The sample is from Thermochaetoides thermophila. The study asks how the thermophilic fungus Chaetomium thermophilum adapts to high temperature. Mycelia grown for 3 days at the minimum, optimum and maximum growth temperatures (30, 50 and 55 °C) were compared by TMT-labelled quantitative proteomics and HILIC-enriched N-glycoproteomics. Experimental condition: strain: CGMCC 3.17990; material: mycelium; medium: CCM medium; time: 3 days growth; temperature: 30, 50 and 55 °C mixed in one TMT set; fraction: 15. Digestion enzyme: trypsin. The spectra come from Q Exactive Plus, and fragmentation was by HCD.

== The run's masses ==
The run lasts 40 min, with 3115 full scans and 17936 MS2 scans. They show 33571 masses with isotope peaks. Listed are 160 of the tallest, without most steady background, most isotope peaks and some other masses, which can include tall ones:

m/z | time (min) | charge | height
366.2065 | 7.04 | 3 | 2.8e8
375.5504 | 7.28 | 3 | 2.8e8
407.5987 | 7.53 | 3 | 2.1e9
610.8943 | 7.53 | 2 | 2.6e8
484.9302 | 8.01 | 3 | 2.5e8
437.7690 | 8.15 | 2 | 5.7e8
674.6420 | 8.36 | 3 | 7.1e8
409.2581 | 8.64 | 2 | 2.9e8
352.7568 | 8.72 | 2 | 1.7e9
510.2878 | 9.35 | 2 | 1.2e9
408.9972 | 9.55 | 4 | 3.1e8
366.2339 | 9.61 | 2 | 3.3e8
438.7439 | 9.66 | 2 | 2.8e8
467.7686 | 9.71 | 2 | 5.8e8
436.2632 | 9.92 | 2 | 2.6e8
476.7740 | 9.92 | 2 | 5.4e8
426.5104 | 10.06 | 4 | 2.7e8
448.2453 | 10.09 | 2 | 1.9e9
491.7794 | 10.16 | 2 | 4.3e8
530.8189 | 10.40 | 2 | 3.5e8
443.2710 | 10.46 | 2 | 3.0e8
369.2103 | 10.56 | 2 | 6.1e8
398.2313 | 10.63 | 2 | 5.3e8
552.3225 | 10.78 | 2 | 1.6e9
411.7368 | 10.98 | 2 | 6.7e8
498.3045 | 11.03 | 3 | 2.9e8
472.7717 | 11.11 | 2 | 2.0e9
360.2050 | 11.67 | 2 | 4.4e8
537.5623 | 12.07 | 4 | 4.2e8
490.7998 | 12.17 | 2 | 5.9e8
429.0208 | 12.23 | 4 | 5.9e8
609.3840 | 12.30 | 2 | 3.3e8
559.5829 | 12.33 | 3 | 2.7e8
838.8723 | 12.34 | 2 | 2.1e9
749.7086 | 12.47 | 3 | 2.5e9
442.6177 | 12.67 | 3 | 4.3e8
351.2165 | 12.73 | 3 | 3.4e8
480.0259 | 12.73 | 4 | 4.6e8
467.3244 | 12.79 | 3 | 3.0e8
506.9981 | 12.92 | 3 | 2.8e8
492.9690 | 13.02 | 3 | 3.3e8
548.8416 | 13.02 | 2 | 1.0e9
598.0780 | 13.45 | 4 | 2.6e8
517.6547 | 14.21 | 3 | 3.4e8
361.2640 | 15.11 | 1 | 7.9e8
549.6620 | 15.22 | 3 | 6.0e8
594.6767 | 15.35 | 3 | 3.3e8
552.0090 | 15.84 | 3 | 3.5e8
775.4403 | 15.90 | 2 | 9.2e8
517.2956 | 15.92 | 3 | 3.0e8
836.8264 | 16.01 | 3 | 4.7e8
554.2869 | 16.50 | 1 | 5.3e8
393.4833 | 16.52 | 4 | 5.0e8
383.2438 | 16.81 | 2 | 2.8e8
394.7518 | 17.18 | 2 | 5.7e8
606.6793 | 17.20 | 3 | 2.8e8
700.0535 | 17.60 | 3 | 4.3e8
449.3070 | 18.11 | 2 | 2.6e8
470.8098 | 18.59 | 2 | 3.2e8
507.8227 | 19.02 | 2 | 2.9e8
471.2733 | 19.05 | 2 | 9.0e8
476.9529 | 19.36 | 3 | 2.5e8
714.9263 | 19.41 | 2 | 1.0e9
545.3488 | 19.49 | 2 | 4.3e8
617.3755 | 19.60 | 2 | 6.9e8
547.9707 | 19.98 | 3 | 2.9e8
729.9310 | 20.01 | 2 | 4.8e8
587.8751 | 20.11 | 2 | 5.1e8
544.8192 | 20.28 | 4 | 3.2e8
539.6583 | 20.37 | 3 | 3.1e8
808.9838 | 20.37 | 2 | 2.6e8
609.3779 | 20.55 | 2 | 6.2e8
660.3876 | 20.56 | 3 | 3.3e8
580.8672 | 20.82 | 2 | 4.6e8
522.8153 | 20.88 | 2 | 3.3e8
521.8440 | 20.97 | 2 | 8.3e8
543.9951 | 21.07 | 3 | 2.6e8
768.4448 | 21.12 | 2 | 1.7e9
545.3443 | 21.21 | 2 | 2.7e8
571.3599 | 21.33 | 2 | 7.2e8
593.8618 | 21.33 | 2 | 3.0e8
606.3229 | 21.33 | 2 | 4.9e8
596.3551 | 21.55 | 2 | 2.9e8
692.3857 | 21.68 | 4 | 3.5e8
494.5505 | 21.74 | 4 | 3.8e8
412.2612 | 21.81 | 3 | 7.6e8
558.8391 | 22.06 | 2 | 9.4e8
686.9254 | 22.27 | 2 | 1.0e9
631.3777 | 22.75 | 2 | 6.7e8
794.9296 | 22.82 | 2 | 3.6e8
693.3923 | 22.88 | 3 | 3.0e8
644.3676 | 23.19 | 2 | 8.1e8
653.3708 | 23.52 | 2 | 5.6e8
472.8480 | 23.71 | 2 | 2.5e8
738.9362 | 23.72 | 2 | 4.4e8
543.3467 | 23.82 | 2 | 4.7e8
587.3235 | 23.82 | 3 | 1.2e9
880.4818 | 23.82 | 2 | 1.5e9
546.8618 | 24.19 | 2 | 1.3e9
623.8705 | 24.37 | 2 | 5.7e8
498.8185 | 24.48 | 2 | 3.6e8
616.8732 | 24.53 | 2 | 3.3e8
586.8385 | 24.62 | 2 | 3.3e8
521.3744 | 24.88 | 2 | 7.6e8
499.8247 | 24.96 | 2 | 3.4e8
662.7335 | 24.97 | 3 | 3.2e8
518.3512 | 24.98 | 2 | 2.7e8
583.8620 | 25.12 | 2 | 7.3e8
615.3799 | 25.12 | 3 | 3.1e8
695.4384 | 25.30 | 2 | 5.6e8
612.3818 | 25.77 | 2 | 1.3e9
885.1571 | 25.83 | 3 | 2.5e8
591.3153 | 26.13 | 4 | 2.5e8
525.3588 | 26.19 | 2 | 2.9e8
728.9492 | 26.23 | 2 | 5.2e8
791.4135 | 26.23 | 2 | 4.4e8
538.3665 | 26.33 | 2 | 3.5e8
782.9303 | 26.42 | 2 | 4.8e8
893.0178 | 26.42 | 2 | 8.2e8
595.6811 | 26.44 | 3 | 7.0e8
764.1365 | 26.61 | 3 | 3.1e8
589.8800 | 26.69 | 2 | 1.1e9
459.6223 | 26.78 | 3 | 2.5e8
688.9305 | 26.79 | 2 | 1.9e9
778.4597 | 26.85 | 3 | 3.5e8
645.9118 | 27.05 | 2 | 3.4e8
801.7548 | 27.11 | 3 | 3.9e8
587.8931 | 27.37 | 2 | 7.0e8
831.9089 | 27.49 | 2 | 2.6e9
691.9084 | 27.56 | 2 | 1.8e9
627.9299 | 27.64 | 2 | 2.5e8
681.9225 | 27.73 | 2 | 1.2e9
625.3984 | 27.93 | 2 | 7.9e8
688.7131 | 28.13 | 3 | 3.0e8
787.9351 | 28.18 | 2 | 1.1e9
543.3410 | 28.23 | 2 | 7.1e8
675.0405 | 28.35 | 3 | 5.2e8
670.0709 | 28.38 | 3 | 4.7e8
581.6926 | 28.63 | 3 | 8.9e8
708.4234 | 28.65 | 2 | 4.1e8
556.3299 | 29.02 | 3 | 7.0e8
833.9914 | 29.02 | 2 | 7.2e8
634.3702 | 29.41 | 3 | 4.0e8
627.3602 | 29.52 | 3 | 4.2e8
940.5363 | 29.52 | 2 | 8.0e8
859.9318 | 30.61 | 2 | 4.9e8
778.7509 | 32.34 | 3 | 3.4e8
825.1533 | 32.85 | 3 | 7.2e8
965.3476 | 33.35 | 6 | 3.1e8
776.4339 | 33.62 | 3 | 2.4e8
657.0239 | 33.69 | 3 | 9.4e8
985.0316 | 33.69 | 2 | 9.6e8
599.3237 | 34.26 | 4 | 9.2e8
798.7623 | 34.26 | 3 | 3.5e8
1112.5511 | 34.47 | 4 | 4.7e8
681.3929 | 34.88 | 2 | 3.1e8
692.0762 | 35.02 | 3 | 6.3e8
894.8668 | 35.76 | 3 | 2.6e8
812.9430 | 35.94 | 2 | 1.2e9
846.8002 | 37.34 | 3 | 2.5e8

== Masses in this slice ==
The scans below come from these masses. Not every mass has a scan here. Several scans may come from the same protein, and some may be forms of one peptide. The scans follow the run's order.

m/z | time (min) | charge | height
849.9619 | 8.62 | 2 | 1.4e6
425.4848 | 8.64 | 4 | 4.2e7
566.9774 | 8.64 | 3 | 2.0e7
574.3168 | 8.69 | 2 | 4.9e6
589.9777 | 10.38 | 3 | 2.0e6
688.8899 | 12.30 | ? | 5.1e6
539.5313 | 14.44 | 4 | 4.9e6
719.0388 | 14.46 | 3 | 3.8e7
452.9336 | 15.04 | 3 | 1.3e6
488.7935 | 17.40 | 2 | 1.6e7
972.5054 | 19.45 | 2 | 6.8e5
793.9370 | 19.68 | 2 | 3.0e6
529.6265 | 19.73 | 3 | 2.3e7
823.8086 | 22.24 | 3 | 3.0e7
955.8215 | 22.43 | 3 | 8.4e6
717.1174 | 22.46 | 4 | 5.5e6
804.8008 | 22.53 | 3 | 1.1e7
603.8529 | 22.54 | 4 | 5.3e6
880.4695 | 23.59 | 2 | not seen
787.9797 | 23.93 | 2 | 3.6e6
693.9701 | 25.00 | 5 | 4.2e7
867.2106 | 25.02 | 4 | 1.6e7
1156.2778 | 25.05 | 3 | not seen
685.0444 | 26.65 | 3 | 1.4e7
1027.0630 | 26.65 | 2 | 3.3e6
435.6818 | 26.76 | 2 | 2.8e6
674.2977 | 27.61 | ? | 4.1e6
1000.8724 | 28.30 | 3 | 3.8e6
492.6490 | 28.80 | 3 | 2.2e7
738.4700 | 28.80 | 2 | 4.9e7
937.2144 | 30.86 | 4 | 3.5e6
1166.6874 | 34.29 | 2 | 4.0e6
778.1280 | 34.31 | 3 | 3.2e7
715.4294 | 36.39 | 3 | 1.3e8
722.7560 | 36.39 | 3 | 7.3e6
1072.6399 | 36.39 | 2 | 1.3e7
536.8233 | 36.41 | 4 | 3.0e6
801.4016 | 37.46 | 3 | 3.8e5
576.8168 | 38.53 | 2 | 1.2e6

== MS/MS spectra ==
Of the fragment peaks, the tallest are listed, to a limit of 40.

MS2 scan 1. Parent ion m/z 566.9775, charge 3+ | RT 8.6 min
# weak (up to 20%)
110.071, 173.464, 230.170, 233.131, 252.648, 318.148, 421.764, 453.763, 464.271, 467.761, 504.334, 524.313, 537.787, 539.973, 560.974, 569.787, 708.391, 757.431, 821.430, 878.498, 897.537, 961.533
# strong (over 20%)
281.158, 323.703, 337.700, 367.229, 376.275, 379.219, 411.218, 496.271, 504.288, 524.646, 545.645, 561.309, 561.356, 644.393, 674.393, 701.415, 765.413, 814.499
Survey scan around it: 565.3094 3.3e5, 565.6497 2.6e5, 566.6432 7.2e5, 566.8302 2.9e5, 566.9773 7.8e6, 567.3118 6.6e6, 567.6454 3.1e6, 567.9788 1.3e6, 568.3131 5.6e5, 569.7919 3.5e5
Putative IDs: {"[+229.1629]-HHGIM[+15.9949]IGM[+15.9949]GQK[+229.1629]": "99%"}
Source protein: Actin (CTHT_0062070, G0SE15, Chaetomium thermophilum)
Annotation:
- imm(H), 110.07
- tag ion, 230.17
- b2^2+, 252.65
- b3^2+, 281.16
- int. GIM[+15.9949], 318.15
- b4^2+, 337.70
- b1, 367.23
- y1, 376.28
- b5^2+, 411.22
- b6^2+, 467.76
- b7^2+, 496.27
- b2, 504.29
- y2, 504.33
- precursor-CH4SO^3+, 545.65
- precursor-H2O^3+, 560.97
- b3, 561.31
- y3, 561.36
- b8^2+, 569.79
- y4-CH4SO, 644.39
- b4, 674.39
- y5-CH4SO, 701.42
- y4, 708.39
- b5-CH4SO, 757.43
- y5, 765.41
- y6-CH4SO, 814.50
- b5, 821.43
- y6, 878.50
- y7-CH4SO, 961.53

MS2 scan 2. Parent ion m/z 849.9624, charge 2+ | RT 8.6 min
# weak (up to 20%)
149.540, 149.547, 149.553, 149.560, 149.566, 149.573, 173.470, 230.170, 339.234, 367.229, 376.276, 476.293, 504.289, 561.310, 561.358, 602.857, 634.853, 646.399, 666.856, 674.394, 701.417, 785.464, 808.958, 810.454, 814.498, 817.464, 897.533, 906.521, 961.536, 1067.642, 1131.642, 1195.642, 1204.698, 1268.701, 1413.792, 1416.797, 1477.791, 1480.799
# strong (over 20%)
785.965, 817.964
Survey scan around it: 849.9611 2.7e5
The same neutral mass as scan 1, at another charge and at about the same time. Recurring here: that scan's b1, b2, b3, b4, y1 and y3.
Putative IDs: {"[+229.1629]-HHGIM[+15.9949]IGM[+15.9949]GQK[+229.1629]": "99%"}
Source protein: Actin (CTHT_0062070, G0SE15, Chaetomium thermophilum)
Annotation:
- tag ion, 230.17
- a1, 339.23
- b1, 367.23
- y1, 376.28
- a2, 476.29
- b2, 504.29
- b3, 561.31
- y3, 561.36
- y10-CH4SO^2+, 634.85
- a4, 646.40
- y10^2+, 666.86
- b4, 674.39
- y5-CH4SO, 701.42
- y6-CH4SO, 814.50
- precursor-CH4SO^2+, 817.96
- y7-CH4SO, 961.54
- y9-CH4SO, 1131.64
- y9, 1195.64
- y10-CH4SO, 1268.70

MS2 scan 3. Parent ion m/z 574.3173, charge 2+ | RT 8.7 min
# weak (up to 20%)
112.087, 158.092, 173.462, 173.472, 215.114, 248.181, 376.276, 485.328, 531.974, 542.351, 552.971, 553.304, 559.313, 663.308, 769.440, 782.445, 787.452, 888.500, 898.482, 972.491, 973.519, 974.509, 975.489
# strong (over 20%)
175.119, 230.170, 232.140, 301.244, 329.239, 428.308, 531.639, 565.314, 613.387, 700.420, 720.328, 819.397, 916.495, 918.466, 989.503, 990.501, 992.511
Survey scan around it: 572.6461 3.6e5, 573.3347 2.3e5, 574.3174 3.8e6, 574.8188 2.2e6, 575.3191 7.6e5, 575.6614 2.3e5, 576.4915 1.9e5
Putative IDs: {"[+229.1629]-VVGGASSEGR": "99%"}
Source protein: MINDY deubiquitinase domain-containing protein (CTHT_0001620, G0RZ41, Chaetomium thermophilum)
Annotation:
- imm(R-NH3), 112.09
- y1-NH3, 158.09
- y1, 175.12
- y2-NH3, 215.11
- tag ion, 230.17
- y2, 232.14
- a1, 301.24
- b1, 329.24
- b2, 428.31
- b3, 485.33
- b4, 542.35
- precursor-H2O^2+, 565.31
- b5, 613.39
- y7, 663.31
- b6, 700.42
- y8, 720.33
- b7-H2O, 769.44
- b7, 787.45
- y9, 819.40
- a8, 888.50
- b8-H2O, 898.48
- b8, 916.50
- b9, 973.52

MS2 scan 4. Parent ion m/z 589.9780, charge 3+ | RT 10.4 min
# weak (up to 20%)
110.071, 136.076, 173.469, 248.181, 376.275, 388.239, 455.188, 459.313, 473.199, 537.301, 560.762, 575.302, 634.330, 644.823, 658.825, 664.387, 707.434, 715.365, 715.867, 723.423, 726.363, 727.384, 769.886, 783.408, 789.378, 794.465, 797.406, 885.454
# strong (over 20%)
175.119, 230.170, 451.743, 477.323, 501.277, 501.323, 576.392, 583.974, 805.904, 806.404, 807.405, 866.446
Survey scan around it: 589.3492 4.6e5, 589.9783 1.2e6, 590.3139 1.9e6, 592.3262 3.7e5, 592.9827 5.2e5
Putative IDs: {"[+229.1629]-SALYSDGTSRPGTAR": "99%"}
Source protein: Palmitoyltransferase (CTHT_0012310, G0S146, Chaetomium thermophilum)
Annotation:
- imm(Y), 136.08
- y1, 175.12
- tag ion, 230.17
- b2, 388.24
- y9^2+, 451.74
- y5, 501.28
- b3, 501.32
- precursor-H2O^3+, 583.97
- b10^2+, 634.33
- b4, 664.39
- y14^2+, 726.36
- y7-NH3, 727.38
- b14^2+, 797.41
- b6, 866.45
- y9-NH3, 885.45

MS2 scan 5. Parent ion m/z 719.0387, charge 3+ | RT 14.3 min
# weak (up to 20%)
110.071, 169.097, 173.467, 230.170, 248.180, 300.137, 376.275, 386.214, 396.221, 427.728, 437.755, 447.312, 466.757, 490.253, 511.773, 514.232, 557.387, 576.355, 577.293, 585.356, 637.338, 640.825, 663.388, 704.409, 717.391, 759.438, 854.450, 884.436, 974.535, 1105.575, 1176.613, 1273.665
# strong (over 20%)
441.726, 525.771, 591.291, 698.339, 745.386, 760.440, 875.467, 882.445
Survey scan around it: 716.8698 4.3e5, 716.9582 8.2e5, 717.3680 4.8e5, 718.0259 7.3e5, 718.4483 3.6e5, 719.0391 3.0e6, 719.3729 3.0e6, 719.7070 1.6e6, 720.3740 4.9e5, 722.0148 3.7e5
Putative IDs: {"[+229.1629]-VGAQC[+57.0215]HPAMVDPSEAK[+229.1629]": "99%"}
Source protein: Dienelactone hydrolase domain-containing protein (CTHT_0013300, G0S1E4, Chaetomium thermophilum)
Annotation:
- imm(H), 110.07
- int. PA, 169.10
- tag ion, 230.17
- int. PAM, 300.14
- y1, 376.28
- b6^2+, 441.73
- y2, 447.31
- b7^2+, 490.25
- int. PAMVD, 514.23
- b8^2+, 525.77
- y3, 576.36
- b4, 585.36
- b9^2+, 591.29
- y10^2+, 637.34
- b10^2+, 640.83
- y4, 663.39
- b11^2+, 698.34
- a5, 717.39
- b5, 745.39
- y5, 760.44
- a6, 854.45
- y6, 875.47
- b6, 882.45
- y7, 974.54
- y8, 1105.58
- y9, 1176.61
- y10, 1273.67

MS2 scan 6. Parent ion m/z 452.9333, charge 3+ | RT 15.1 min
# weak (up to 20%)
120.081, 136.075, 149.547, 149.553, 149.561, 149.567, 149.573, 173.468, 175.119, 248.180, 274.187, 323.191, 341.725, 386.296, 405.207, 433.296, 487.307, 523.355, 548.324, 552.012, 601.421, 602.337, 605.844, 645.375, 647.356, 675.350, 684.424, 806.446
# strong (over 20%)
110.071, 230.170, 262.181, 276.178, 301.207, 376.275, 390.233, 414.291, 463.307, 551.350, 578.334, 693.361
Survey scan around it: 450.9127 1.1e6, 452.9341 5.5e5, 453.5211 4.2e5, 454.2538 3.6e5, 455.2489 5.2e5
Putative IDs: {"[+229.1629]-ALHLN[+0.9840]DSK[+229.1629]": "99%"}
Source protein: Apurinic-apyrimidinic endonuclease 1 (CTHT_0067280, G0SGR4, Chaetomium thermophilum)
Annotation:
- imm(H), 110.07
- tag ion, 230.17
- b3^2+, 276.18
- b1, 301.21
- y1, 376.28
- a2, 386.30
- b5^2+, 390.23
- b2, 414.29
- y2, 463.31
- a3, 523.36
- b3, 551.35
- y3, 578.33
- y4-H2O, 675.35
- y4, 693.36
- y5, 806.45

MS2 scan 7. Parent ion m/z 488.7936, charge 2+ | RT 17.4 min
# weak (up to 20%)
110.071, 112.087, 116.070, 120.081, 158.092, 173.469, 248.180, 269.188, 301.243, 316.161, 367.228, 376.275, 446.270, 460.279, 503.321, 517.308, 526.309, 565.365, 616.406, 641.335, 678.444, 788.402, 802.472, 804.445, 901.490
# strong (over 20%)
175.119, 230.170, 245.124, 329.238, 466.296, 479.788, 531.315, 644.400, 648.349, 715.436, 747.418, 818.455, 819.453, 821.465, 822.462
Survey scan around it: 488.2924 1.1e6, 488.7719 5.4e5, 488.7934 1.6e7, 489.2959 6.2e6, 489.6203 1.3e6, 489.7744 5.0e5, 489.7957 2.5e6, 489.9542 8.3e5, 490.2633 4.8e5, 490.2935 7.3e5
Putative IDs: {"[+229.1629]-VMALASR": "99%"}
Source protein: Calcium-transporting ATPase (CTHT_0054200, G0SBN4, Chaetomium thermophilum)
Annotation:
- imm(R-NH3), 112.09
- y1-NH3, 158.09
- y1, 175.12
- tag ion, 230.17
- y2-NH3, 245.12
- a1, 301.24
- y3-NH3, 316.16
- b1, 329.24
- y4, 446.27
- b2, 460.28
- precursor-H2O^2+, 479.79
- a3, 503.32
- y5, 517.31
- b3, 531.32
- a4, 616.41
- b4, 644.40
- y6, 648.35
- b5, 715.44
- b6, 802.47

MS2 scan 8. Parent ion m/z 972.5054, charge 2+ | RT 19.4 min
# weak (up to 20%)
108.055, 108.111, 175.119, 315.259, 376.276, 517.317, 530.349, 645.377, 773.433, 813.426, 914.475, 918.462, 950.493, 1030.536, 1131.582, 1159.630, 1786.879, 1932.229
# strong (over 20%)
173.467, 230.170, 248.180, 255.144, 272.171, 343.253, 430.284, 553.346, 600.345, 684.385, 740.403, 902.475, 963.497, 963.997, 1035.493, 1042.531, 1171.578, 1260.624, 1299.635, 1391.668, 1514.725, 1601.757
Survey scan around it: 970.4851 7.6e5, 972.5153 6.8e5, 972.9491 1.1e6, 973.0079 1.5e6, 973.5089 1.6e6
Putative IDs: {"[+229.1629]-LSSQQEQTEMPLAPR": "99%"}
Source protein: Apurinic-apyrimidinic endonuclease 1 (CTHT_0067280, G0SGR4, Chaetomium thermophilum)
Annotation:
- y1, 175.12
- tag ion, 230.17
- y2-NH3, 255.14
- y2, 272.17
- a1, 315.26
- b1, 343.25
- b2, 430.28
- b3, 517.32
- y5, 553.35
- b4, 645.38
- y6, 684.39
- b5, 773.43
- y7, 813.43
- b6, 902.48
- y8, 914.48
- precursor-H2O^2+, 963.50
- precursor-NH3^2+, 964.00
- b7, 1030.54
- y9, 1042.53
- b8, 1131.58
- y10, 1171.58
- b9, 1260.62
- y11, 1299.64
- b10, 1391.67
- y13, 1514.73
- y14, 1601.76

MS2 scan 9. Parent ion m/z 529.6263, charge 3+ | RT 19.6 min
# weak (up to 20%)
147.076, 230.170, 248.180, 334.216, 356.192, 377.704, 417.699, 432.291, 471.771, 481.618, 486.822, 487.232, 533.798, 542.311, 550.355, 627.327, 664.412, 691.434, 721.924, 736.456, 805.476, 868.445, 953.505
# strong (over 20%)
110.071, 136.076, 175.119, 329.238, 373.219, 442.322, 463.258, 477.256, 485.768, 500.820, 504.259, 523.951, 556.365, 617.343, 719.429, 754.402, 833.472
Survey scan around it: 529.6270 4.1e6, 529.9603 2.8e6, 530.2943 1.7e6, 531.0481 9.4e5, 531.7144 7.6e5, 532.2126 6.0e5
Putative IDs: {"[+229.1629]-VINYNHLMPTR": "99%"}
Source protein: 60S ribosomal protein L27 (CTHT_0002720, G0RZE9, Chaetomium thermophilum)
Annotation:
- imm(H), 110.07
- imm(Y), 136.08
- y1, 175.12
- tag ion, 230.17
- b1, 329.24
- y3-NH3, 356.19
- y3, 373.22
- y6^2+, 377.70
- b2, 442.32
- b6-NH3^2+, 477.26
- b6^2+, 485.77
- y4-NH3, 487.23
- y4, 504.26
- precursor-NH3^3+, 523.95
- b7-NH3^2+, 533.80
- b7^2+, 542.31
- b3, 556.37
- y5, 617.34
- a4, 691.43
- b4, 719.43
- y6, 754.40
- a5, 805.48
- b5, 833.47
- y7, 868.45
- b6-NH3, 953.51

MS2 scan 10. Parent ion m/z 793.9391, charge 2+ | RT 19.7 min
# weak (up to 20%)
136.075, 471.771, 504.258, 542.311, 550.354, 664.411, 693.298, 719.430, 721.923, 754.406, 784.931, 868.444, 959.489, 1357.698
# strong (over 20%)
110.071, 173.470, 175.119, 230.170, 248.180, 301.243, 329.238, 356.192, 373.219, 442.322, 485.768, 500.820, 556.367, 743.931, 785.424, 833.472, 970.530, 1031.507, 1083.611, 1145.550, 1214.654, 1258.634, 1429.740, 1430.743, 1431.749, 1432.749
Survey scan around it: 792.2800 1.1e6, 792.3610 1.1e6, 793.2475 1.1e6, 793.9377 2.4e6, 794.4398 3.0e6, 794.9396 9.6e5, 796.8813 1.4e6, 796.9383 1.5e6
Same neutral mass as scan 9, at another charge and at about the same time. The peaks in common include scan 9's b5, b6^2+, b7^2+, y1, y3, y4, y6 and y7.
Putative IDs: {"[+229.1629]-VINYNHLMPTR": "99%"}
Source protein: 60S ribosomal protein L27 (CTHT_0002720, G0RZE9, Chaetomium thermophilum)
Annotation:
- imm(H), 110.07
- imm(Y), 136.08
- y1, 175.12
- tag ion, 230.17
- a1, 301.24
- b1, 329.24
- y3-NH3, 356.19
- y3, 373.22
- b2, 442.32
- b6^2+, 485.77
- y4, 504.26
- b7^2+, 542.31
- b3, 556.37
- b4, 719.43
- y6, 754.41
- precursor-H2O^2+, 784.93
- precursor-NH3^2+, 785.42
- b5, 833.47
- y7, 868.44
- b6, 970.53
- y8, 1031.51
- b7, 1083.61
- y9, 1145.55
- b8, 1214.65
- y10, 1258.63

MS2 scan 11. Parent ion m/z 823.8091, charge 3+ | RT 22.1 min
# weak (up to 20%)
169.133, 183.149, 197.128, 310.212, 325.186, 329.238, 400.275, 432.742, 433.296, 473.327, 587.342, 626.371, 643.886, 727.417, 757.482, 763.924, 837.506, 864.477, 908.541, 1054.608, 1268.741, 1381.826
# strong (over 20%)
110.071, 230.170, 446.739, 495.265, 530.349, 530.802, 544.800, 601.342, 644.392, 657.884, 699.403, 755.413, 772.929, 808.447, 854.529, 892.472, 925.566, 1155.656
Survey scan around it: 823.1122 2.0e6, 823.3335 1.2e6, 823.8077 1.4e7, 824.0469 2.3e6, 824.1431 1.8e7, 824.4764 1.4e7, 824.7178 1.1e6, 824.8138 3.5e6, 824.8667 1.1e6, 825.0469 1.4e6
Putative IDs: no peptide assigned

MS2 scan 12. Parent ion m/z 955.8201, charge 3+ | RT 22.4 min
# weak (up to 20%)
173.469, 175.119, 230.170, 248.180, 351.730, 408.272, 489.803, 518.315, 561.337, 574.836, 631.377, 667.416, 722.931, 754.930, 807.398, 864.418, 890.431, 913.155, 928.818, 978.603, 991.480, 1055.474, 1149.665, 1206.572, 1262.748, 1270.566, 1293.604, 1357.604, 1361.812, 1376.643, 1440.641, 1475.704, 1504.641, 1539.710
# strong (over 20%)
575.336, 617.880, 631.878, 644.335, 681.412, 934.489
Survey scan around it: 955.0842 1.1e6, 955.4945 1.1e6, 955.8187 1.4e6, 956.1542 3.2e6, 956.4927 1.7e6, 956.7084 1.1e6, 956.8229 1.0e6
Putative IDs: {"[+229.1629]-K[+229.1629]DLYGNIVM[+15.9949]SGGTTM[+15.9949]YPGLSDR": "99%"}
Source protein: Actin (CTHT_0062070, G0SE15, Chaetomium thermophilum)
Annotation:
- y1, 175.12
- tag ion, 230.17
- b2^2+, 351.73
- b3^2+, 408.27
- b4^2+, 489.80
- b5^2+, 518.32
- b6^2+, 575.34
- b7^2+, 631.88
- y6, 644.34
- b8^2+, 681.41
- b9^2+, 754.93
- y7, 807.40
- y8-CH4SO, 890.43
- precursor-CH4SO^3+, 934.49
- b4, 978.60
- y9-CH4SO, 991.48
- y9, 1055.47
- b6, 1149.67
- y12-CH4SO, 1206.57
- b7, 1262.75
- y12, 1270.57
- y13-CH4SO, 1293.60
- y13, 1357.60
- b8, 1361.81
- y14-CH4SO, 1440.64
- y14, 1504.64
- y15-CH4SO, 1539.71

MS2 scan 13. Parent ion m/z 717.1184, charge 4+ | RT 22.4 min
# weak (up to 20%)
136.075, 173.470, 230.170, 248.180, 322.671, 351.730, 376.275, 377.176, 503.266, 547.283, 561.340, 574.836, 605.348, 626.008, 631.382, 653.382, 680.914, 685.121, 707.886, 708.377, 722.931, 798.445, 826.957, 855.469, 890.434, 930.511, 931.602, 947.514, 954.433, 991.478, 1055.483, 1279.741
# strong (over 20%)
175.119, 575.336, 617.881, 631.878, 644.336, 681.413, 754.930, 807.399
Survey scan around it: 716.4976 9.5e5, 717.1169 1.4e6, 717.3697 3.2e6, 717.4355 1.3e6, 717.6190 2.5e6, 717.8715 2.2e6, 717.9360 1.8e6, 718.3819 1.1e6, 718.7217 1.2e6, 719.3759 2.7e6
Same neutral mass as scan 12, in a different charge state and at about the same time. Recurring here: that scan's b6^2+, b7^2+, b8^2+, b9^2+, y1, y6, y7 and y9.
Putative IDs: {"[+229.1629]-K[+229.1629]DLYGNIVM[+15.9949]SGGTTM[+15.9949]YPGLSDR": "99%"}
Source protein: Actin (CTHT_0062070, G0SE15, Chaetomium thermophilum)
Annotation:
- imm(Y), 136.08
- y1, 175.12
- tag ion, 230.17
- y6^2+, 322.67
- b2^2+, 351.73
- y3, 377.18
- y5, 547.28
- b6^2+, 575.34
- b7^2+, 631.88
- y6, 644.34
- b8^2+, 681.41
- b9^2+, 754.93
- b10^2+, 798.45
- y7, 807.40
- b11^2+, 826.96
- b12^2+, 855.47
- y8-CH4SO, 890.43
- b14-H2O^2+, 947.51
- y8, 954.43
- y9-CH4SO, 991.48
- y9, 1055.48

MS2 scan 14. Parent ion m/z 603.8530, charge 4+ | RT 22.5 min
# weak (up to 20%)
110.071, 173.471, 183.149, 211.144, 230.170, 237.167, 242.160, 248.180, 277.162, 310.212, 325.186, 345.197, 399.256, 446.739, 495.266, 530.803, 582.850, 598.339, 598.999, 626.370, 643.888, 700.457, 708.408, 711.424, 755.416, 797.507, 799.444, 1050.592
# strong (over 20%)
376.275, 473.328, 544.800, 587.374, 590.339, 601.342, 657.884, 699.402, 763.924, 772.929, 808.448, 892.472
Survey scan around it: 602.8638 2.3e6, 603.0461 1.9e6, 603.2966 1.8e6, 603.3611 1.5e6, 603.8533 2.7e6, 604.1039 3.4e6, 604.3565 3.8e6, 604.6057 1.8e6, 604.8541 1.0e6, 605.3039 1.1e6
Putative IDs: {"[+229.1629]-VAPEEHPVLLTEAPINPK[+229.1629]": "99%"}
Source protein: Actin (CTHT_0062070, G0SE15, Chaetomium thermophilum)
Annotation:
- imm(H), 110.07
- int. PI-CO, 183.15
- int. PI, 211.14
- tag ion, 230.17
- y2^2+, 237.17
- int. PVL, 310.21
- int. PIN, 325.19
- y1, 376.28
- y5^2+, 399.26
- b6^2+, 446.74
- y2, 473.33
- b7^2+, 495.27
- b8^2+, 544.80
- y3, 587.37
- b9^2+, 601.34
- b4, 626.37
- b10^2+, 657.88
- b11-H2O^2+, 699.40
- y4, 700.46
- b11^2+, 708.41
- b5, 755.42
- b12-H2O^2+, 763.92
- b12^2+, 772.93
- y5, 797.51
- b13-H2O^2+, 799.44
- b13^2+, 808.45
- b6, 892.47

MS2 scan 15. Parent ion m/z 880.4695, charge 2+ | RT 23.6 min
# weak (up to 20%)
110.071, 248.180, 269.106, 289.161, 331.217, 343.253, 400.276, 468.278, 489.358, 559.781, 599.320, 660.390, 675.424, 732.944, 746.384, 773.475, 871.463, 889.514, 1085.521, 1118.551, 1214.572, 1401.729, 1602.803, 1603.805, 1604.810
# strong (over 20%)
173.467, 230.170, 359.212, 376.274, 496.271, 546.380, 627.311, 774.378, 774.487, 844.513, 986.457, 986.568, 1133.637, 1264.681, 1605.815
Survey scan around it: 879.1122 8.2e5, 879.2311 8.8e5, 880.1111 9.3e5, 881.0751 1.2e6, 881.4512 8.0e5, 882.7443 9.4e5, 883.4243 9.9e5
Putative IDs: {"[+229.1629]-EHMFPDVEGLK[+229.1629]": "90%"}
Source protein: glutaryl-CoA dehydrogenase (ETF) (CTHT_0016680, G0S2B8, Chaetomium thermophilum)
Annotation:
- imm(H), 110.07
- tag ion, 230.17
- int. HM, 269.11
- a1, 331.22
- b1, 359.21
- y1, 376.27
- a2, 468.28
- y2, 489.36
- b2, 496.27
- y3, 546.38
- a3, 599.32
- b3, 627.31
- y4, 675.42
- a4, 746.38
- b4, 774.38
- y5, 774.49
- precursor-H2O^2+, 871.46
- y6, 889.51
- b6, 986.46
- y7, 986.57
- b7, 1085.52
- y8, 1133.64
- b8, 1214.57
- y9, 1264.68
- y10, 1401.73

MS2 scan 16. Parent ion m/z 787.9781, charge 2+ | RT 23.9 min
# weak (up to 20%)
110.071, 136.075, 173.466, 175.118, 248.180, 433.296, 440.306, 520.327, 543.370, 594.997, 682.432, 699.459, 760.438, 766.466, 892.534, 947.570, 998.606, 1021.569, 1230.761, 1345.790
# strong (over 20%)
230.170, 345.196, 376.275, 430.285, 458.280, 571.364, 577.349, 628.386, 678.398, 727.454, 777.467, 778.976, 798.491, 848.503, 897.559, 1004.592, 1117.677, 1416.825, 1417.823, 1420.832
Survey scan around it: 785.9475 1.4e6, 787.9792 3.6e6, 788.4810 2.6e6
Putative IDs: {"[+229.1629]-DLIGVAVTGSGK[+229.1629]": "99%"}
Source protein: RNA helicase (CTHT_0054430, G0SBQ7, Chaetomium thermophilum)
Annotation:
- tag ion, 230.17
- b1, 345.20
- y1, 376.28
- a2, 430.29
- y2, 433.30
- b2, 458.28
- y3, 520.33
- a3, 543.37
- b3, 571.36
- y4, 577.35
- b4, 628.39
- y5, 678.40
- a5, 699.46
- b5, 727.45
- y6-NH3, 760.44
- y6, 777.47
- precursor-H2O^2+, 778.98
- b6, 798.49
- y7, 848.50
- b7, 897.56
- y8, 947.57
- b8, 998.61
- y9, 1004.59
- y10, 1117.68
- y11, 1230.76

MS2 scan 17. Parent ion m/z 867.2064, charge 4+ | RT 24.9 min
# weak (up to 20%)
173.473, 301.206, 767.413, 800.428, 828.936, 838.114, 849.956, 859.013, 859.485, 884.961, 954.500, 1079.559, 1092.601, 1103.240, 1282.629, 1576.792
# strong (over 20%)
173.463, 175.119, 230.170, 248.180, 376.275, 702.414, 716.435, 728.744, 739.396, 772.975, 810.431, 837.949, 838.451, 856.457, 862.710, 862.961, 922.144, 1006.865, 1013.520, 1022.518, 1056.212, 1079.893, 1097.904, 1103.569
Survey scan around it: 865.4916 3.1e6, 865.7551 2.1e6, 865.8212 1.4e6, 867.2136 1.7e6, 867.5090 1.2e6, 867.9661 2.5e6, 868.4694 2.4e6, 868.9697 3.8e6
Putative IDs: {"[+229.1629]-AFAGYLGEEDK[+229.1629]EAWK[+229.1629]EHDATELIR": "90%"}
Source protein: S-formylglutathione hydrolase (CTHT_0070110, G0SHI2, Chaetomium thermophilum)
Annotation:
- y1, 175.12
- tag ion, 230.17
- b1, 301.21
- y6, 702.41
- y14^3+, 728.74
- b5, 739.40
- b16^3+, 838.11
- precursor-H2O^4+, 862.71
- precursor-NH3^4+, 862.96
- b12^2+, 884.96
- b18^3+, 922.14
- y8, 954.50
- y22^3+, 1006.87
- b14^2+, 1013.52
- b21^3+, 1022.52
- b23^3+, 1097.90

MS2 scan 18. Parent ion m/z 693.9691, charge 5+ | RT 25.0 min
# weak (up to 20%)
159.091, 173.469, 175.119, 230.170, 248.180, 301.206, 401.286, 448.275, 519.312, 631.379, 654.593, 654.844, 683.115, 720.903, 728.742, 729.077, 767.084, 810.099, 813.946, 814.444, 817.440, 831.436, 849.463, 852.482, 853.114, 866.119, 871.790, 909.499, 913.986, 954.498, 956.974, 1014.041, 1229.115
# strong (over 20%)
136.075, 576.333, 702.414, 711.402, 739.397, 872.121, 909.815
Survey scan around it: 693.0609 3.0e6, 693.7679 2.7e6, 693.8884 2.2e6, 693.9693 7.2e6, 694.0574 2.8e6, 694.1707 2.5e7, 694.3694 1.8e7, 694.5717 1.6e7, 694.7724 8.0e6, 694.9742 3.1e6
Same neutral mass as scan 17, at another charge and at about the same time. Shared peaks include that scan's b1, b5, y1, y6, y8 and y14^3+.
Putative IDs: {"[+229.1629]-AFAGYLGEEDK[+229.1629]EAWK[+229.1629]EHDATELIR": "99%"}
Source protein: S-formylglutathione hydrolase (CTHT_0070110, G0SHI2, Chaetomium thermophilum)
Annotation:
- imm(Y), 136.08
- imm(W), 159.09
- y1, 175.12
- tag ion, 230.17
- b1, 301.21
- y3, 401.29
- b2, 448.28
- b3, 519.31
- b4, 576.33
- y5, 631.38
- y6, 702.41
- a5, 711.40
- y10^2+, 720.90
- y14^3+, 728.74
- y14^3+ isotope, 729.08
- b5, 739.40
- y15^3+, 767.08
- y16^3+, 810.10
- y11^2+, 813.95
- y11^2+ isotope, 814.44
- y7, 817.44
- y12^2+, 849.46
- b6, 852.48
- y17^3+, 853.11
- y18^3+, 872.12
- b7, 909.50
- y19^3+, 909.82
- y13^2+, 913.99
- y8, 954.50

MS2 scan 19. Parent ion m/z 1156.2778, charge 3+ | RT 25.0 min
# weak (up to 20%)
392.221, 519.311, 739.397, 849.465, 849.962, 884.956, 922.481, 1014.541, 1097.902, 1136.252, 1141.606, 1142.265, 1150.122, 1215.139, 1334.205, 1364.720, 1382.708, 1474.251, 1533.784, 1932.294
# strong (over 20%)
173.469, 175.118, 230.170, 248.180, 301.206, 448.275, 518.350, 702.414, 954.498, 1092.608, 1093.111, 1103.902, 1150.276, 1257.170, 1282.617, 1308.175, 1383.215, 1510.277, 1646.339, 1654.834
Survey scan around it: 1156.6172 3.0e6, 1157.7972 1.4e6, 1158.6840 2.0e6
Putative IDs: {"[+229.1629]-AFAGYLGEEDK[+229.1629]EAWK[+229.1629]EHDATELIR with an M+1 precursor": "90%"}
Source protein: S-formylglutathione hydrolase (CTHT_0070110, G0SHI2, Chaetomium thermophilum)
Annotation:
- y1, 175.12
- tag ion, 230.17
- b1, 301.21
- b2, 448.28
- b3, 519.31
- y6, 702.41
- b5, 739.40
- y12^2+, 849.47
- y12^2+ isotope, 849.96
- b12^2+, 884.96
- y8, 954.50
- y14^2+, 1092.61
- y14^2+ isotope, 1093.11
- y15-NH3^2+, 1141.61
- y15^2+, 1150.12
- precursor-NH3^3+, 1150.28
- b10, 1282.62
- b18^2+, 1382.71
- b18^2+ isotope, 1383.22
- y21^2+, 1474.25
- b23^2+, 1646.34

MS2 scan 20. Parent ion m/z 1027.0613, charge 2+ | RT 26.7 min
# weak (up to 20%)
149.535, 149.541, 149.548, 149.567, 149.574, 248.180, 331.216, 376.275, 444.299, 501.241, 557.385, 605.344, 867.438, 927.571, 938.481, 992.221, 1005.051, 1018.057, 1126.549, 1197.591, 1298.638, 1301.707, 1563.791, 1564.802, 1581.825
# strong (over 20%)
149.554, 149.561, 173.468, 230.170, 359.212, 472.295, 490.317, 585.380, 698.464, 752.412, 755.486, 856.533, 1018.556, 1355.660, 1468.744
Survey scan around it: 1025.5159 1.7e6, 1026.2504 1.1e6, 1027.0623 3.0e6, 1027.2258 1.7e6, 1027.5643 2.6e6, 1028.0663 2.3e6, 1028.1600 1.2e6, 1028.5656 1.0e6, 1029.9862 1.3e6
Putative IDs: {"[+229.1629]-ELIIGTATSADFDNK[+229.1629]": "99%"}
Source protein: Putative FAD binding protein (CTHT_0038400, G0S8K4, Chaetomium thermophilum)
Annotation:
- tag ion, 230.17
- a1, 331.22
- b1, 359.21
- y1, 376.28
- a2, 444.30
- b2, 472.30
- y2, 490.32
- a3, 557.39
- b3, 585.38
- y3, 605.34
- b4, 698.46
- y4, 752.41
- b5, 755.49
- b6, 856.53
- y5, 867.44
- b7, 927.57
- y6, 938.48
- precursor-H2O^2+, 1018.06
- precursor-NH3^2+, 1018.56
- y8, 1126.55
- y9, 1197.59
- y10, 1298.64
- b11, 1301.71
- y11, 1355.66
- y12, 1468.74
- y13-NH3, 1564.80
- y13, 1581.83

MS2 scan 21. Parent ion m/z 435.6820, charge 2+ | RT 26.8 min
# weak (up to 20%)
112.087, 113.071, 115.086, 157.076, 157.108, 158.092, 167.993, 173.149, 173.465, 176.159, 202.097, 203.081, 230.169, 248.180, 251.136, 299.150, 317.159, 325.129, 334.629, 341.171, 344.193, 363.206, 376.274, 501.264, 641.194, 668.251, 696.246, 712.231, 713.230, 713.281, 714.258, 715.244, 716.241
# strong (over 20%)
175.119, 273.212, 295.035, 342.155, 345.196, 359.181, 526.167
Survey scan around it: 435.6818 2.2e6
Putative IDs: not identified

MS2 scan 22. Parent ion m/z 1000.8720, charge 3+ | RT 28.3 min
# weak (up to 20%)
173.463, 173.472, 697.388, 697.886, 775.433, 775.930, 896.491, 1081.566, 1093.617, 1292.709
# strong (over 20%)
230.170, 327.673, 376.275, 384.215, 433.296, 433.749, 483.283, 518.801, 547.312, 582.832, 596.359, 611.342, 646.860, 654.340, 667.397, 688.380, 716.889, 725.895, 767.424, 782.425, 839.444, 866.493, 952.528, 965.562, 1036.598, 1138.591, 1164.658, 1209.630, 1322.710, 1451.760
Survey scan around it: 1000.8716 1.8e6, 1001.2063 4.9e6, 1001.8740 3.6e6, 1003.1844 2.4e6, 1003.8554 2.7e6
Putative IDs: {"[+229.1629]-EASHIVVAGAGATGVELAGELGDAYGK[+229.1629]": "99%"}
Source protein: Putative FAD binding protein (CTHT_0038400, G0S8K4, Chaetomium thermophilum)
Annotation:
- tag ion, 230.17
- b4^2+, 327.67
- y1, 376.28
- b5^2+, 384.22
- y2, 433.30
- b6^2+, 433.75
- b7^2+, 483.28
- b8^2+, 518.80
- b9^2+, 547.31
- b10^2+, 582.83
- y3, 596.36
- b11^2+, 611.34
- b12^2+, 646.86
- b4, 654.34
- y4, 667.40
- b13-H2O^2+, 688.38
- b13^2+, 697.39
- b13^2+ isotope, 697.89
- b14-H2O^2+, 716.89
- b14^2+, 725.90
- b5, 767.42
- b15^2+, 775.43
- b15^2+ isotope, 775.93
- y5, 782.43
- y6, 839.44
- b6, 866.49
- b17^2+, 896.49
- y7, 952.53
- b7, 965.56
- b8, 1036.60
- y8, 1081.57
- b9, 1093.62
- y9, 1138.59
- b10, 1164.66
- y10, 1209.63
- b12, 1292.71
- y11, 1322.71
- y12, 1451.76

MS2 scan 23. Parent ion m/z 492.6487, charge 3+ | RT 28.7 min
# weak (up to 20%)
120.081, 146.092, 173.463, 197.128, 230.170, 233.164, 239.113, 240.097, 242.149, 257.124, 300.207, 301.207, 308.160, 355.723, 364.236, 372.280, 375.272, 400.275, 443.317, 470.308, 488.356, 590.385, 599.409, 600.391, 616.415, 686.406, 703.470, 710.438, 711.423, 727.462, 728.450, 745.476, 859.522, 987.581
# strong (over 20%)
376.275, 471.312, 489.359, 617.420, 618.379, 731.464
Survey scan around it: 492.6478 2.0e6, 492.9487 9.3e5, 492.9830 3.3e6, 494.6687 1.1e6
Putative IDs: {"[+229.1629]-AVAFIQQLK[+229.1629]": "99%"}
Source protein: Centromere-binding protein 1-like protein (CTHT_0025780, G0S678, Chaetomium thermophilum)
Annotation:
- imm(F), 120.08
- tag ion, 230.17
- int. IQ, 242.15
- int. QQ, 257.12
- b1, 301.21
- a2, 372.28
- y1, 376.28
- b2, 400.28
- a3, 443.32
- b3, 471.31
- y2, 489.36
- a4, 590.39
- y3-H2O, 599.41
- y3-NH3, 600.39
- y3, 617.42
- b4, 618.38
- a5, 703.47
- y4-H2O, 727.46
- y4-NH3, 728.45
- b5, 731.46
- y4, 745.48
- b6, 859.52
- b7, 987.58

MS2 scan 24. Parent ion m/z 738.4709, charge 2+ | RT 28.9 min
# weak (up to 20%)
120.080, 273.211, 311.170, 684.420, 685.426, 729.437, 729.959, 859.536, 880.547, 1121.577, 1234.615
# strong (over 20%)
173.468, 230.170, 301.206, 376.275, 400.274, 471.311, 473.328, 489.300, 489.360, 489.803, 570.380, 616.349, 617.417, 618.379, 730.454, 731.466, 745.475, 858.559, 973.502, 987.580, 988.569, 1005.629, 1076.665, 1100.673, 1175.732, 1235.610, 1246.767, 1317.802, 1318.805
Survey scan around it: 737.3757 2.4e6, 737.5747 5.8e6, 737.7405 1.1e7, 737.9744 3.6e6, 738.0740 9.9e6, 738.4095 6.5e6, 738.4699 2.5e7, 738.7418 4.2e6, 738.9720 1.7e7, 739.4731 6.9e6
The same neutral mass as scan 23, in a different charge state and at about the same time. The peaks in common include that scan's b3, b4, b5, b7, y1, y2, y3 and y4.
Putative IDs: {"[+229.1629]-AVAFIQQLK[+229.1629]": "99%"}
Source protein: Centromere-binding protein 1-like protein (CTHT_0025780, G0S678, Chaetomium thermophilum)
Annotation:
- imm(F), 120.08
- tag ion, 230.17
- a1, 273.21
- b1, 301.21
- y1, 376.28
- b2, 400.27
- b3, 471.31
- y2, 489.36
- y3, 617.42
- b4, 618.38
- precursor-NH3^2+, 729.96
- b5, 731.47
- y4, 745.48
- y5, 858.56
- b7, 987.58
- y6, 1005.63
- y7, 1076.67
- b8, 1100.67
- y8, 1175.73
Probable co-eluting peptide: [+229.1629]-EGSLLEDFNPPVNPPK[+229.1629]/3 at m/z 737.74, with y2 473.33, y3 570.38, b4 616.35, y4 684.42, b5 729.44, y6 880.55, b7 973.50, b9 1234.62

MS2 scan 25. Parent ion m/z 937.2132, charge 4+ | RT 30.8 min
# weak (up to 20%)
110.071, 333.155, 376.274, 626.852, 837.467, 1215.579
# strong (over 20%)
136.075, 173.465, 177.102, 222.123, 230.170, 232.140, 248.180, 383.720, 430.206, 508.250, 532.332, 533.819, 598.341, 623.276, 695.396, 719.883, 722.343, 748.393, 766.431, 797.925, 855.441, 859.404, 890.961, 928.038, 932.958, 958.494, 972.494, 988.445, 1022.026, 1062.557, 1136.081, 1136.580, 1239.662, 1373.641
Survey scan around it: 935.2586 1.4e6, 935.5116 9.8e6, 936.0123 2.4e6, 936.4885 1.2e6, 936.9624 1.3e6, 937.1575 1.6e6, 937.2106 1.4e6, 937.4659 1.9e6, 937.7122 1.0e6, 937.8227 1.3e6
Putative IDs: unknown

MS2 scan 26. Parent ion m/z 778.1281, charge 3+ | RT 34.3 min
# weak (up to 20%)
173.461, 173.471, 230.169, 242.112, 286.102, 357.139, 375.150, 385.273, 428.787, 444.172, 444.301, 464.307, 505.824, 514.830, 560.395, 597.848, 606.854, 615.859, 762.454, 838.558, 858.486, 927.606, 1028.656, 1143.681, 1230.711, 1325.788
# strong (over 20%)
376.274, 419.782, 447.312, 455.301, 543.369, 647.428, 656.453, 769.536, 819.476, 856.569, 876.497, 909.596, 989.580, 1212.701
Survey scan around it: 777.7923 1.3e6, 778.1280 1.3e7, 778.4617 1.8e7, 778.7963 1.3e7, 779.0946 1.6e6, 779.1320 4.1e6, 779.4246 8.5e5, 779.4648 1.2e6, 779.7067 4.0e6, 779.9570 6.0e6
Putative IDs: {"[+229.1629]-TIVLLSATDSLLGGDSIAK[+229.1629]": "99%"}
Source protein: Putative FAD binding protein (CTHT_0038400, G0S8K4, Chaetomium thermophilum)
Annotation:
- tag ion, 230.17
- int. SATD, 375.15
- y1, 376.27
- b2, 444.30
- y2, 447.31
- b3, 543.37
- y3, 560.40
- y4, 647.43
- b4, 656.45
- y5, 762.45
- b5, 769.54
- y6, 819.48
- b6-H2O, 838.56
- b6, 856.57
- y7-H2O, 858.49
- y7, 876.50
- b7-H2O, 909.60
- b7, 927.61
- y8, 989.58
- b8, 1028.66
- b9, 1143.68
- b10-H2O, 1212.70
- b10, 1230.71
- b11-H2O, 1325.79

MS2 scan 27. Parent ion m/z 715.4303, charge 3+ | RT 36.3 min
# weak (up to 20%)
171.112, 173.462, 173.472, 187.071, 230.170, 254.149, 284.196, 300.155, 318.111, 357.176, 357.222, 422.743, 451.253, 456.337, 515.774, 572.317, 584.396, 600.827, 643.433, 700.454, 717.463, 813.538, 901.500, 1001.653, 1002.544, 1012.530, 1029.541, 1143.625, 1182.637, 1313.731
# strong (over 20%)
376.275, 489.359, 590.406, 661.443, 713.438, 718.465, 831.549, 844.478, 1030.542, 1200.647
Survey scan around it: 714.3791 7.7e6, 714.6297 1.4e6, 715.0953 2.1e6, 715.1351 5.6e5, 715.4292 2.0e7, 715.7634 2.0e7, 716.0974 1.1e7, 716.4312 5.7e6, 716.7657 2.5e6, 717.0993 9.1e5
Putative IDs: {"[+229.1629]-ILQEMGELGLLGATIK[+229.1629]": "99%"}
Source protein: glutaryl-CoA dehydrogenase (ETF) (CTHT_0016680, G0S2B8, Chaetomium thermophilum)
Annotation:
- int. LG, 171.11
- int. GE, 187.07
- tag ion, 230.17
- int. LGL, 284.20
- int. GEL, 300.16
- int. EMG, 318.11
- int. GELG, 357.18
- y1, 376.28
- b2, 456.34
- y2, 489.36
- b3, 584.40
- y3, 590.41
- y4-H2O, 643.43
- y4, 661.44
- y5-H2O, 700.45
- b4, 713.44
- y5, 718.47
- y6-H2O, 813.54
- y6, 831.55
- b5, 844.48
- b6, 901.50
- y8, 1001.65
- a7, 1002.54
- b7-H2O, 1012.53
- b7, 1030.54
- b8, 1143.63
- b9-H2O, 1182.64
- b9, 1200.65
- b10, 1313.73

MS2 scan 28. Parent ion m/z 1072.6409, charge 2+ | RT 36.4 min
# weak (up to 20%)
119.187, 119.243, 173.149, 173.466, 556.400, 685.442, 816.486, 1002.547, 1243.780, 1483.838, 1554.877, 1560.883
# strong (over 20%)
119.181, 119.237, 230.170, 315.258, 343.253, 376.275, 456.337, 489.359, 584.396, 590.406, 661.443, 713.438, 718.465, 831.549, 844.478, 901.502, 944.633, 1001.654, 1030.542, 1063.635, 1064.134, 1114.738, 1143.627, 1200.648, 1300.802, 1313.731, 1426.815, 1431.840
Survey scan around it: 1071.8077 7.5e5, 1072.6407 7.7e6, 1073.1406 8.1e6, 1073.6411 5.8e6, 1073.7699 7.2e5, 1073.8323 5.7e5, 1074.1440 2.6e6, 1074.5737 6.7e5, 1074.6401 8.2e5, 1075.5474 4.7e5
The same neutral mass as scan 27, at another charge and at about the same time. Recurring here: that scan's b10, y1, y2, y3, y4, y5, y6 and y8.
Putative IDs: {"[+229.1629]-ILQEMGELGLLGATIK[+229.1629]": "99%"}
Source protein: glutaryl-CoA dehydrogenase (ETF) (CTHT_0016680, G0S2B8, Chaetomium thermophilum)
Annotation:
- tag ion, 230.17
- a1, 315.26
- b1, 343.25
- y1, 376.28
- b2, 456.34
- y2, 489.36
- a3, 556.40
- b3, 584.40
- y3, 590.41
- y4, 661.44
- a4, 685.44
- b4, 713.44
- y5, 718.47
- a5, 816.49
- y6, 831.55
- b5, 844.48
- b6, 901.50
- y7, 944.63
- y8, 1001.65
- a7, 1002.55
- b7, 1030.54
- precursor-H2O^2+, 1063.64
- precursor-NH3^2+, 1064.13
- y9, 1114.74
- b8, 1143.63
- b9, 1200.65
- y10, 1243.78
- y11, 1300.80
- b10, 1313.73
- b11, 1426.82
- y12, 1431.84
- b12, 1483.84
- b13, 1554.88
- y13, 1560.88

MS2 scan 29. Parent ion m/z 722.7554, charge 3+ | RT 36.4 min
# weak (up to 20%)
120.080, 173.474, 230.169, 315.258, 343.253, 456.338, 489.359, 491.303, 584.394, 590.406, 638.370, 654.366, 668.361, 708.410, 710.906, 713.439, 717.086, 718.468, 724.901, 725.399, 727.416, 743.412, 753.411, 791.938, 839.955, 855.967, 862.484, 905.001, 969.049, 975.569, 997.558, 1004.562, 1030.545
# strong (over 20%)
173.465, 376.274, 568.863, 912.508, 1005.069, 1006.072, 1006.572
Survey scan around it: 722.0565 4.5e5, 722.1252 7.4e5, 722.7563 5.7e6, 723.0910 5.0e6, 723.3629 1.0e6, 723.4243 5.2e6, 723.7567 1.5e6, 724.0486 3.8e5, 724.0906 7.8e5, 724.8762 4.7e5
Putative IDs: unidentified

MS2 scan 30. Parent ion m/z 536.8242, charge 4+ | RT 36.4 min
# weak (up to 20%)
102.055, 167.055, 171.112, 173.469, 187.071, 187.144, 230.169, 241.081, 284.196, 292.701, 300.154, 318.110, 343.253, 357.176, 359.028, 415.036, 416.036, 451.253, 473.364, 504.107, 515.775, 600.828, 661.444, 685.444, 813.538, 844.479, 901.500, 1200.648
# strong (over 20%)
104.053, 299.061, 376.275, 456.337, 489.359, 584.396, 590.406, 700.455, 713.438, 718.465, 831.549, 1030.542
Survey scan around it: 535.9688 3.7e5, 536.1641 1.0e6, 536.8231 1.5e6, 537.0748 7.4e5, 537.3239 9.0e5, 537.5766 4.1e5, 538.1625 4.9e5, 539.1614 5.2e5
Same neutral mass as scan 28, in a different charge state and at about the same time. The peaks in common include that scan's b7, b9, y1, y2, y3, y4, y5 and y6.
Putative IDs: {"[+229.1629]-ILQEMGELGLLGATIK[+229.1629]": "99%"}
Source protein: glutaryl-CoA dehydrogenase (ETF) (CTHT_0016680, G0S2B8, Chaetomium thermophilum)
Annotation:
- imm(E), 102.06
- imm(M), 104.05
- int. LG, 171.11
- int. GE, 187.07
- tag ion, 230.17
- int. LGL, 284.20
- int. GEL, 300.15
- int. EMG, 318.11
- b1, 343.25
- int. GELG, 357.18
- y1, 376.28
- b2, 456.34
- y2, 489.36
- b3, 584.40
- y3, 590.41
- y4, 661.44
- a4, 685.44
- y5-H2O, 700.46
- b4, 713.44
- y5, 718.47
- y6-H2O, 813.54
- y6, 831.55
- b5, 844.48
- b6, 901.50
- b7, 1030.54
- b9, 1200.65

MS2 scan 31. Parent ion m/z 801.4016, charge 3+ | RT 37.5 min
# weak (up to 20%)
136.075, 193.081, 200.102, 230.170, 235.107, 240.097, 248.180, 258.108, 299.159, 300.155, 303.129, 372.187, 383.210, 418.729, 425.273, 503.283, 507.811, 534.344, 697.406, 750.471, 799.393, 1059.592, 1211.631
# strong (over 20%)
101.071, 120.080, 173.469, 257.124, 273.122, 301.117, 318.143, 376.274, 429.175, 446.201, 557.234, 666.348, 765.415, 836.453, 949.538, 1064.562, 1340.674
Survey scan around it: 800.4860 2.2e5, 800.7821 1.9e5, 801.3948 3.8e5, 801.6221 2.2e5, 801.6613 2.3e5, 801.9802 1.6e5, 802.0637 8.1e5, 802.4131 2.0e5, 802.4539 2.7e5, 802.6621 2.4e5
Putative IDs: {"[+229.1629]-LC[+57.0215]YVALDFEQEIQTAAQSS": "90%"}
Source protein: Actin (CTHT_0062070, G0SE15, Chaetomium thermophilum)
Annotation:
- imm(Q), 101.07
- imm(F), 120.08
- imm(Y), 136.08
- y2, 193.08
- tag ion, 230.17
- int. ALD, 300.16
- y3-H2O, 303.13
- int. QTAA, 372.19
- b2, 503.28
- b3, 666.35
- b4, 765.42
- b5, 836.45
- b6, 949.54
- b7, 1064.56
- b8, 1211.63
- b9, 1340.67

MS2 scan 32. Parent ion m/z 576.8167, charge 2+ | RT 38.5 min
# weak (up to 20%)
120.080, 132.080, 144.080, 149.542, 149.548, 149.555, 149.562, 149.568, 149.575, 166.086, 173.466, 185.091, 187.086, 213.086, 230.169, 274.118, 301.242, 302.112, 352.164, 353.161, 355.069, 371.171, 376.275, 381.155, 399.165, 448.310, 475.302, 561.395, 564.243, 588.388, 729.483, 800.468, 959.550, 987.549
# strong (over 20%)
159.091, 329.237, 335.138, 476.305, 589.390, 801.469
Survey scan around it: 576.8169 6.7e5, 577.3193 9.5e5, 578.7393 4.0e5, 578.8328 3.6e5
Putative IDs: {"[+229.1629]-VFIPDWF": "95%"}
Source protein: Dienelactone hydrolase domain-containing protein (CTHT_0013300, G0S1E4, Chaetomium thermophilum)
Annotation:
- imm(F), 120.08
- imm(W), 159.09
- y1, 166.09
- int. PD-CO, 185.09
- int. PD, 213.09
- tag ion, 230.17
- int. DW-CO, 274.12
- a1, 301.24
- int. DW, 302.11
- b1, 329.24
- y2, 352.16
- int. PDW, 399.17
- a2, 448.31
- b2, 476.31
- a3, 561.40
- y4, 564.24
- b3, 589.39
- b5, 801.47
- a6, 959.55
- b6, 987.55

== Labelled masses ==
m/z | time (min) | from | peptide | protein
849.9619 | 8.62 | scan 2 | [+229.1629]-HHGIM[+15.9949]IGM[+15.9949]GQK[+229.1629] | Actin (G0SE15)
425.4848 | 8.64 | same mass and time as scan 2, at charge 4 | [+229.1629]-HHGIM[+15.9949]IGM[+15.9949]GQK[+229.1629] | Actin (G0SE15)
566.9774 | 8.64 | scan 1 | [+229.1629]-HHGIM[+15.9949]IGM[+15.9949]GQK[+229.1629] | Actin (G0SE15)
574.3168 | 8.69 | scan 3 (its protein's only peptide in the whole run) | [+229.1629]-VVGGASSEGR | MINDY deubiquitinase domain-containing protein (G0RZ41) (rests on one peptide)
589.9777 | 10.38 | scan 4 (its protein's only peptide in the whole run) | [+229.1629]-SALYSDGTSRPGTAR | Palmitoyltransferase (G0S146) (rests on one peptide)
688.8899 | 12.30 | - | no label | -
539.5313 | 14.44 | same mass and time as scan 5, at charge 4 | [+229.1629]-VGAQC[+57.0215]HPAMVDPSEAK[+229.1629] | Dienelactone hydrolase domain-containing protein (G0S1E4)
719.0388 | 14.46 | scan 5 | [+229.1629]-VGAQC[+57.0215]HPAMVDPSEAK[+229.1629] | Dienelactone hydrolase domain-containing protein (G0S1E4)
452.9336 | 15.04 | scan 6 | [+229.1629]-ALHLN[+0.9840]DSK[+229.1629] | Apurinic-apyrimidinic endonuclease 1 (G0SGR4)
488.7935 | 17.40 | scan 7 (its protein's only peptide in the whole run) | [+229.1629]-VMALASR | Calcium-transporting ATPase (G0SBN4) (rests on one peptide)
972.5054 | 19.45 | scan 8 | [+229.1629]-LSSQQEQTEMPLAPR | Apurinic-apyrimidinic endonuclease 1 (G0SGR4)
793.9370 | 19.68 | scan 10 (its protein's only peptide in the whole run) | [+229.1629]-VINYNHLMPTR | 60S ribosomal protein L27 (G0RZE9) (rests on one peptide)
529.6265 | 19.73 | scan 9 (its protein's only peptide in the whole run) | [+229.1629]-VINYNHLMPTR | 60S ribosomal protein L27 (G0RZE9) (rests on one peptide)
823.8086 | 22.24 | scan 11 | no label | -
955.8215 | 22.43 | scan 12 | [+229.1629]-K[+229.1629]DLYGNIVM[+15.9949]SGGTTM[+15.9949]YPGLSDR | Actin (G0SE15)
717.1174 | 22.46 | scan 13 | [+229.1629]-K[+229.1629]DLYGNIVM[+15.9949]SGGTTM[+15.9949]YPGLSDR | Actin (G0SE15)
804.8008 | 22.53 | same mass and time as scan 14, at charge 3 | [+229.1629]-VAPEEHPVLLTEAPINPK[+229.1629] | Actin (G0SE15)
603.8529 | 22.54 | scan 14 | [+229.1629]-VAPEEHPVLLTEAPINPK[+229.1629] | Actin (G0SE15)
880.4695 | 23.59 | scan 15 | [+229.1629]-EHMFPDVEGLK[+229.1629] | glutaryl-CoA dehydrogenase (ETF) (G0S2B8)
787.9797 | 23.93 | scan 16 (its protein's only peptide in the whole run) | [+229.1629]-DLIGVAVTGSGK[+229.1629] | RNA helicase (G0SBQ7) (rests on one peptide)
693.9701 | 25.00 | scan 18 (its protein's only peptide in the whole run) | [+229.1629]-AFAGYLGEEDK[+229.1629]EAWK[+229.1629]EHDATELIR | S-formylglutathione hydrolase (G0SHI2) (rests on one peptide)
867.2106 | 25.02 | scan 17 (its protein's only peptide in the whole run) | [+229.1629]-AFAGYLGEEDK[+229.1629]EAWK[+229.1629]EHDATELIR | S-formylglutathione hydrolase (G0SHI2) (rests on one peptide)
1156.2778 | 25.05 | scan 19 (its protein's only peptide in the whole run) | [+229.1629]-AFAGYLGEEDK[+229.1629]EAWK[+229.1629]EHDATELIR with an M+1 precursor | S-formylglutathione hydrolase (G0SHI2) (rests on one peptide)
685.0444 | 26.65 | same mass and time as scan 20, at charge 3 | [+229.1629]-ELIIGTATSADFDNK[+229.1629] | Putative FAD binding protein (G0S8K4)
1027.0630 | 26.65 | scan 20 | [+229.1629]-ELIIGTATSADFDNK[+229.1629] | Putative FAD binding protein (G0S8K4)
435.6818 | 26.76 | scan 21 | no label | -
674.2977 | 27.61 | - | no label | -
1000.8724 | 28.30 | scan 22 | [+229.1629]-EASHIVVAGAGATGVELAGELGDAYGK[+229.1629] | Putative FAD binding protein (G0S8K4)
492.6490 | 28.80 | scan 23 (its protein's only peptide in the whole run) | [+229.1629]-AVAFIQQLK[+229.1629] | Centromere-binding protein 1-like protein (G0S678) (rests on one peptide)
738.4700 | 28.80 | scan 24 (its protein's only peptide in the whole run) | [+229.1629]-AVAFIQQLK[+229.1629] | Centromere-binding protein 1-like protein (G0S678) (rests on one peptide)
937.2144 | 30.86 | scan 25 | no label | -
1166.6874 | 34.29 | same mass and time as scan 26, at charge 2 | [+229.1629]-TIVLLSATDSLLGGDSIAK[+229.1629] | Putative FAD binding protein (G0S8K4)
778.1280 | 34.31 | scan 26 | [+229.1629]-TIVLLSATDSLLGGDSIAK[+229.1629] | Putative FAD binding protein (G0S8K4)
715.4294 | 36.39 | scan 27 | [+229.1629]-ILQEMGELGLLGATIK[+229.1629] | glutaryl-CoA dehydrogenase (ETF) (G0S2B8)
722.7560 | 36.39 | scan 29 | no label | -
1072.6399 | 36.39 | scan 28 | [+229.1629]-ILQEMGELGLLGATIK[+229.1629] | glutaryl-CoA dehydrogenase (ETF) (G0S2B8)
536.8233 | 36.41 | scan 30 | [+229.1629]-ILQEMGELGLLGATIK[+229.1629] | glutaryl-CoA dehydrogenase (ETF) (G0S2B8)
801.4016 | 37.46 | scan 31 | [+229.1629]-LC[+57.0215]YVALDFEQEIQTAAQSS | Actin (G0SE15)
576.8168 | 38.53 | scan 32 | [+229.1629]-VFIPDWF | Dienelactone hydrolase domain-containing protein (G0S1E4)

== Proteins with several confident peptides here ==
- Scans 1, 2, 12, 13, 14 and 31: 4 peptides of Actin (CTHT_0062070, G0SE15, Chaetomium thermophilum). These scans cover residues 40-50, 96-113, 216-234 and 291-312 of its 375 residues.
- Scans 5 and 32: 2 peptides of Dienelactone hydrolase domain-containing protein (CTHT_0013300, G0S1E4, Chaetomium thermophilum). These scans cover residues 167-173 and 252-267 of its 347 residues.
- Scans 6 and 8: 2 peptides of Apurinic-apyrimidinic endonuclease 1 (CTHT_0067280, G0SGR4, Chaetomium thermophilum). These scans cover residues 90-104 and 327-334 of its 469 residues.
- Scans 15, 27, 28 and 30: 2 peptides of glutaryl-CoA dehydrogenase (ETF) (CTHT_0016680, G0S2B8, Chaetomium thermophilum). These scans cover residues 83-98 and 266-276 of its 428 residues.
- Scans 20, 22 and 26: 3 peptides of Putative FAD binding protein (CTHT_0038400, G0S8K4, Chaetomium thermophilum). These scans cover residues 79-93, 150-176 and 179-197 of its 387 residues.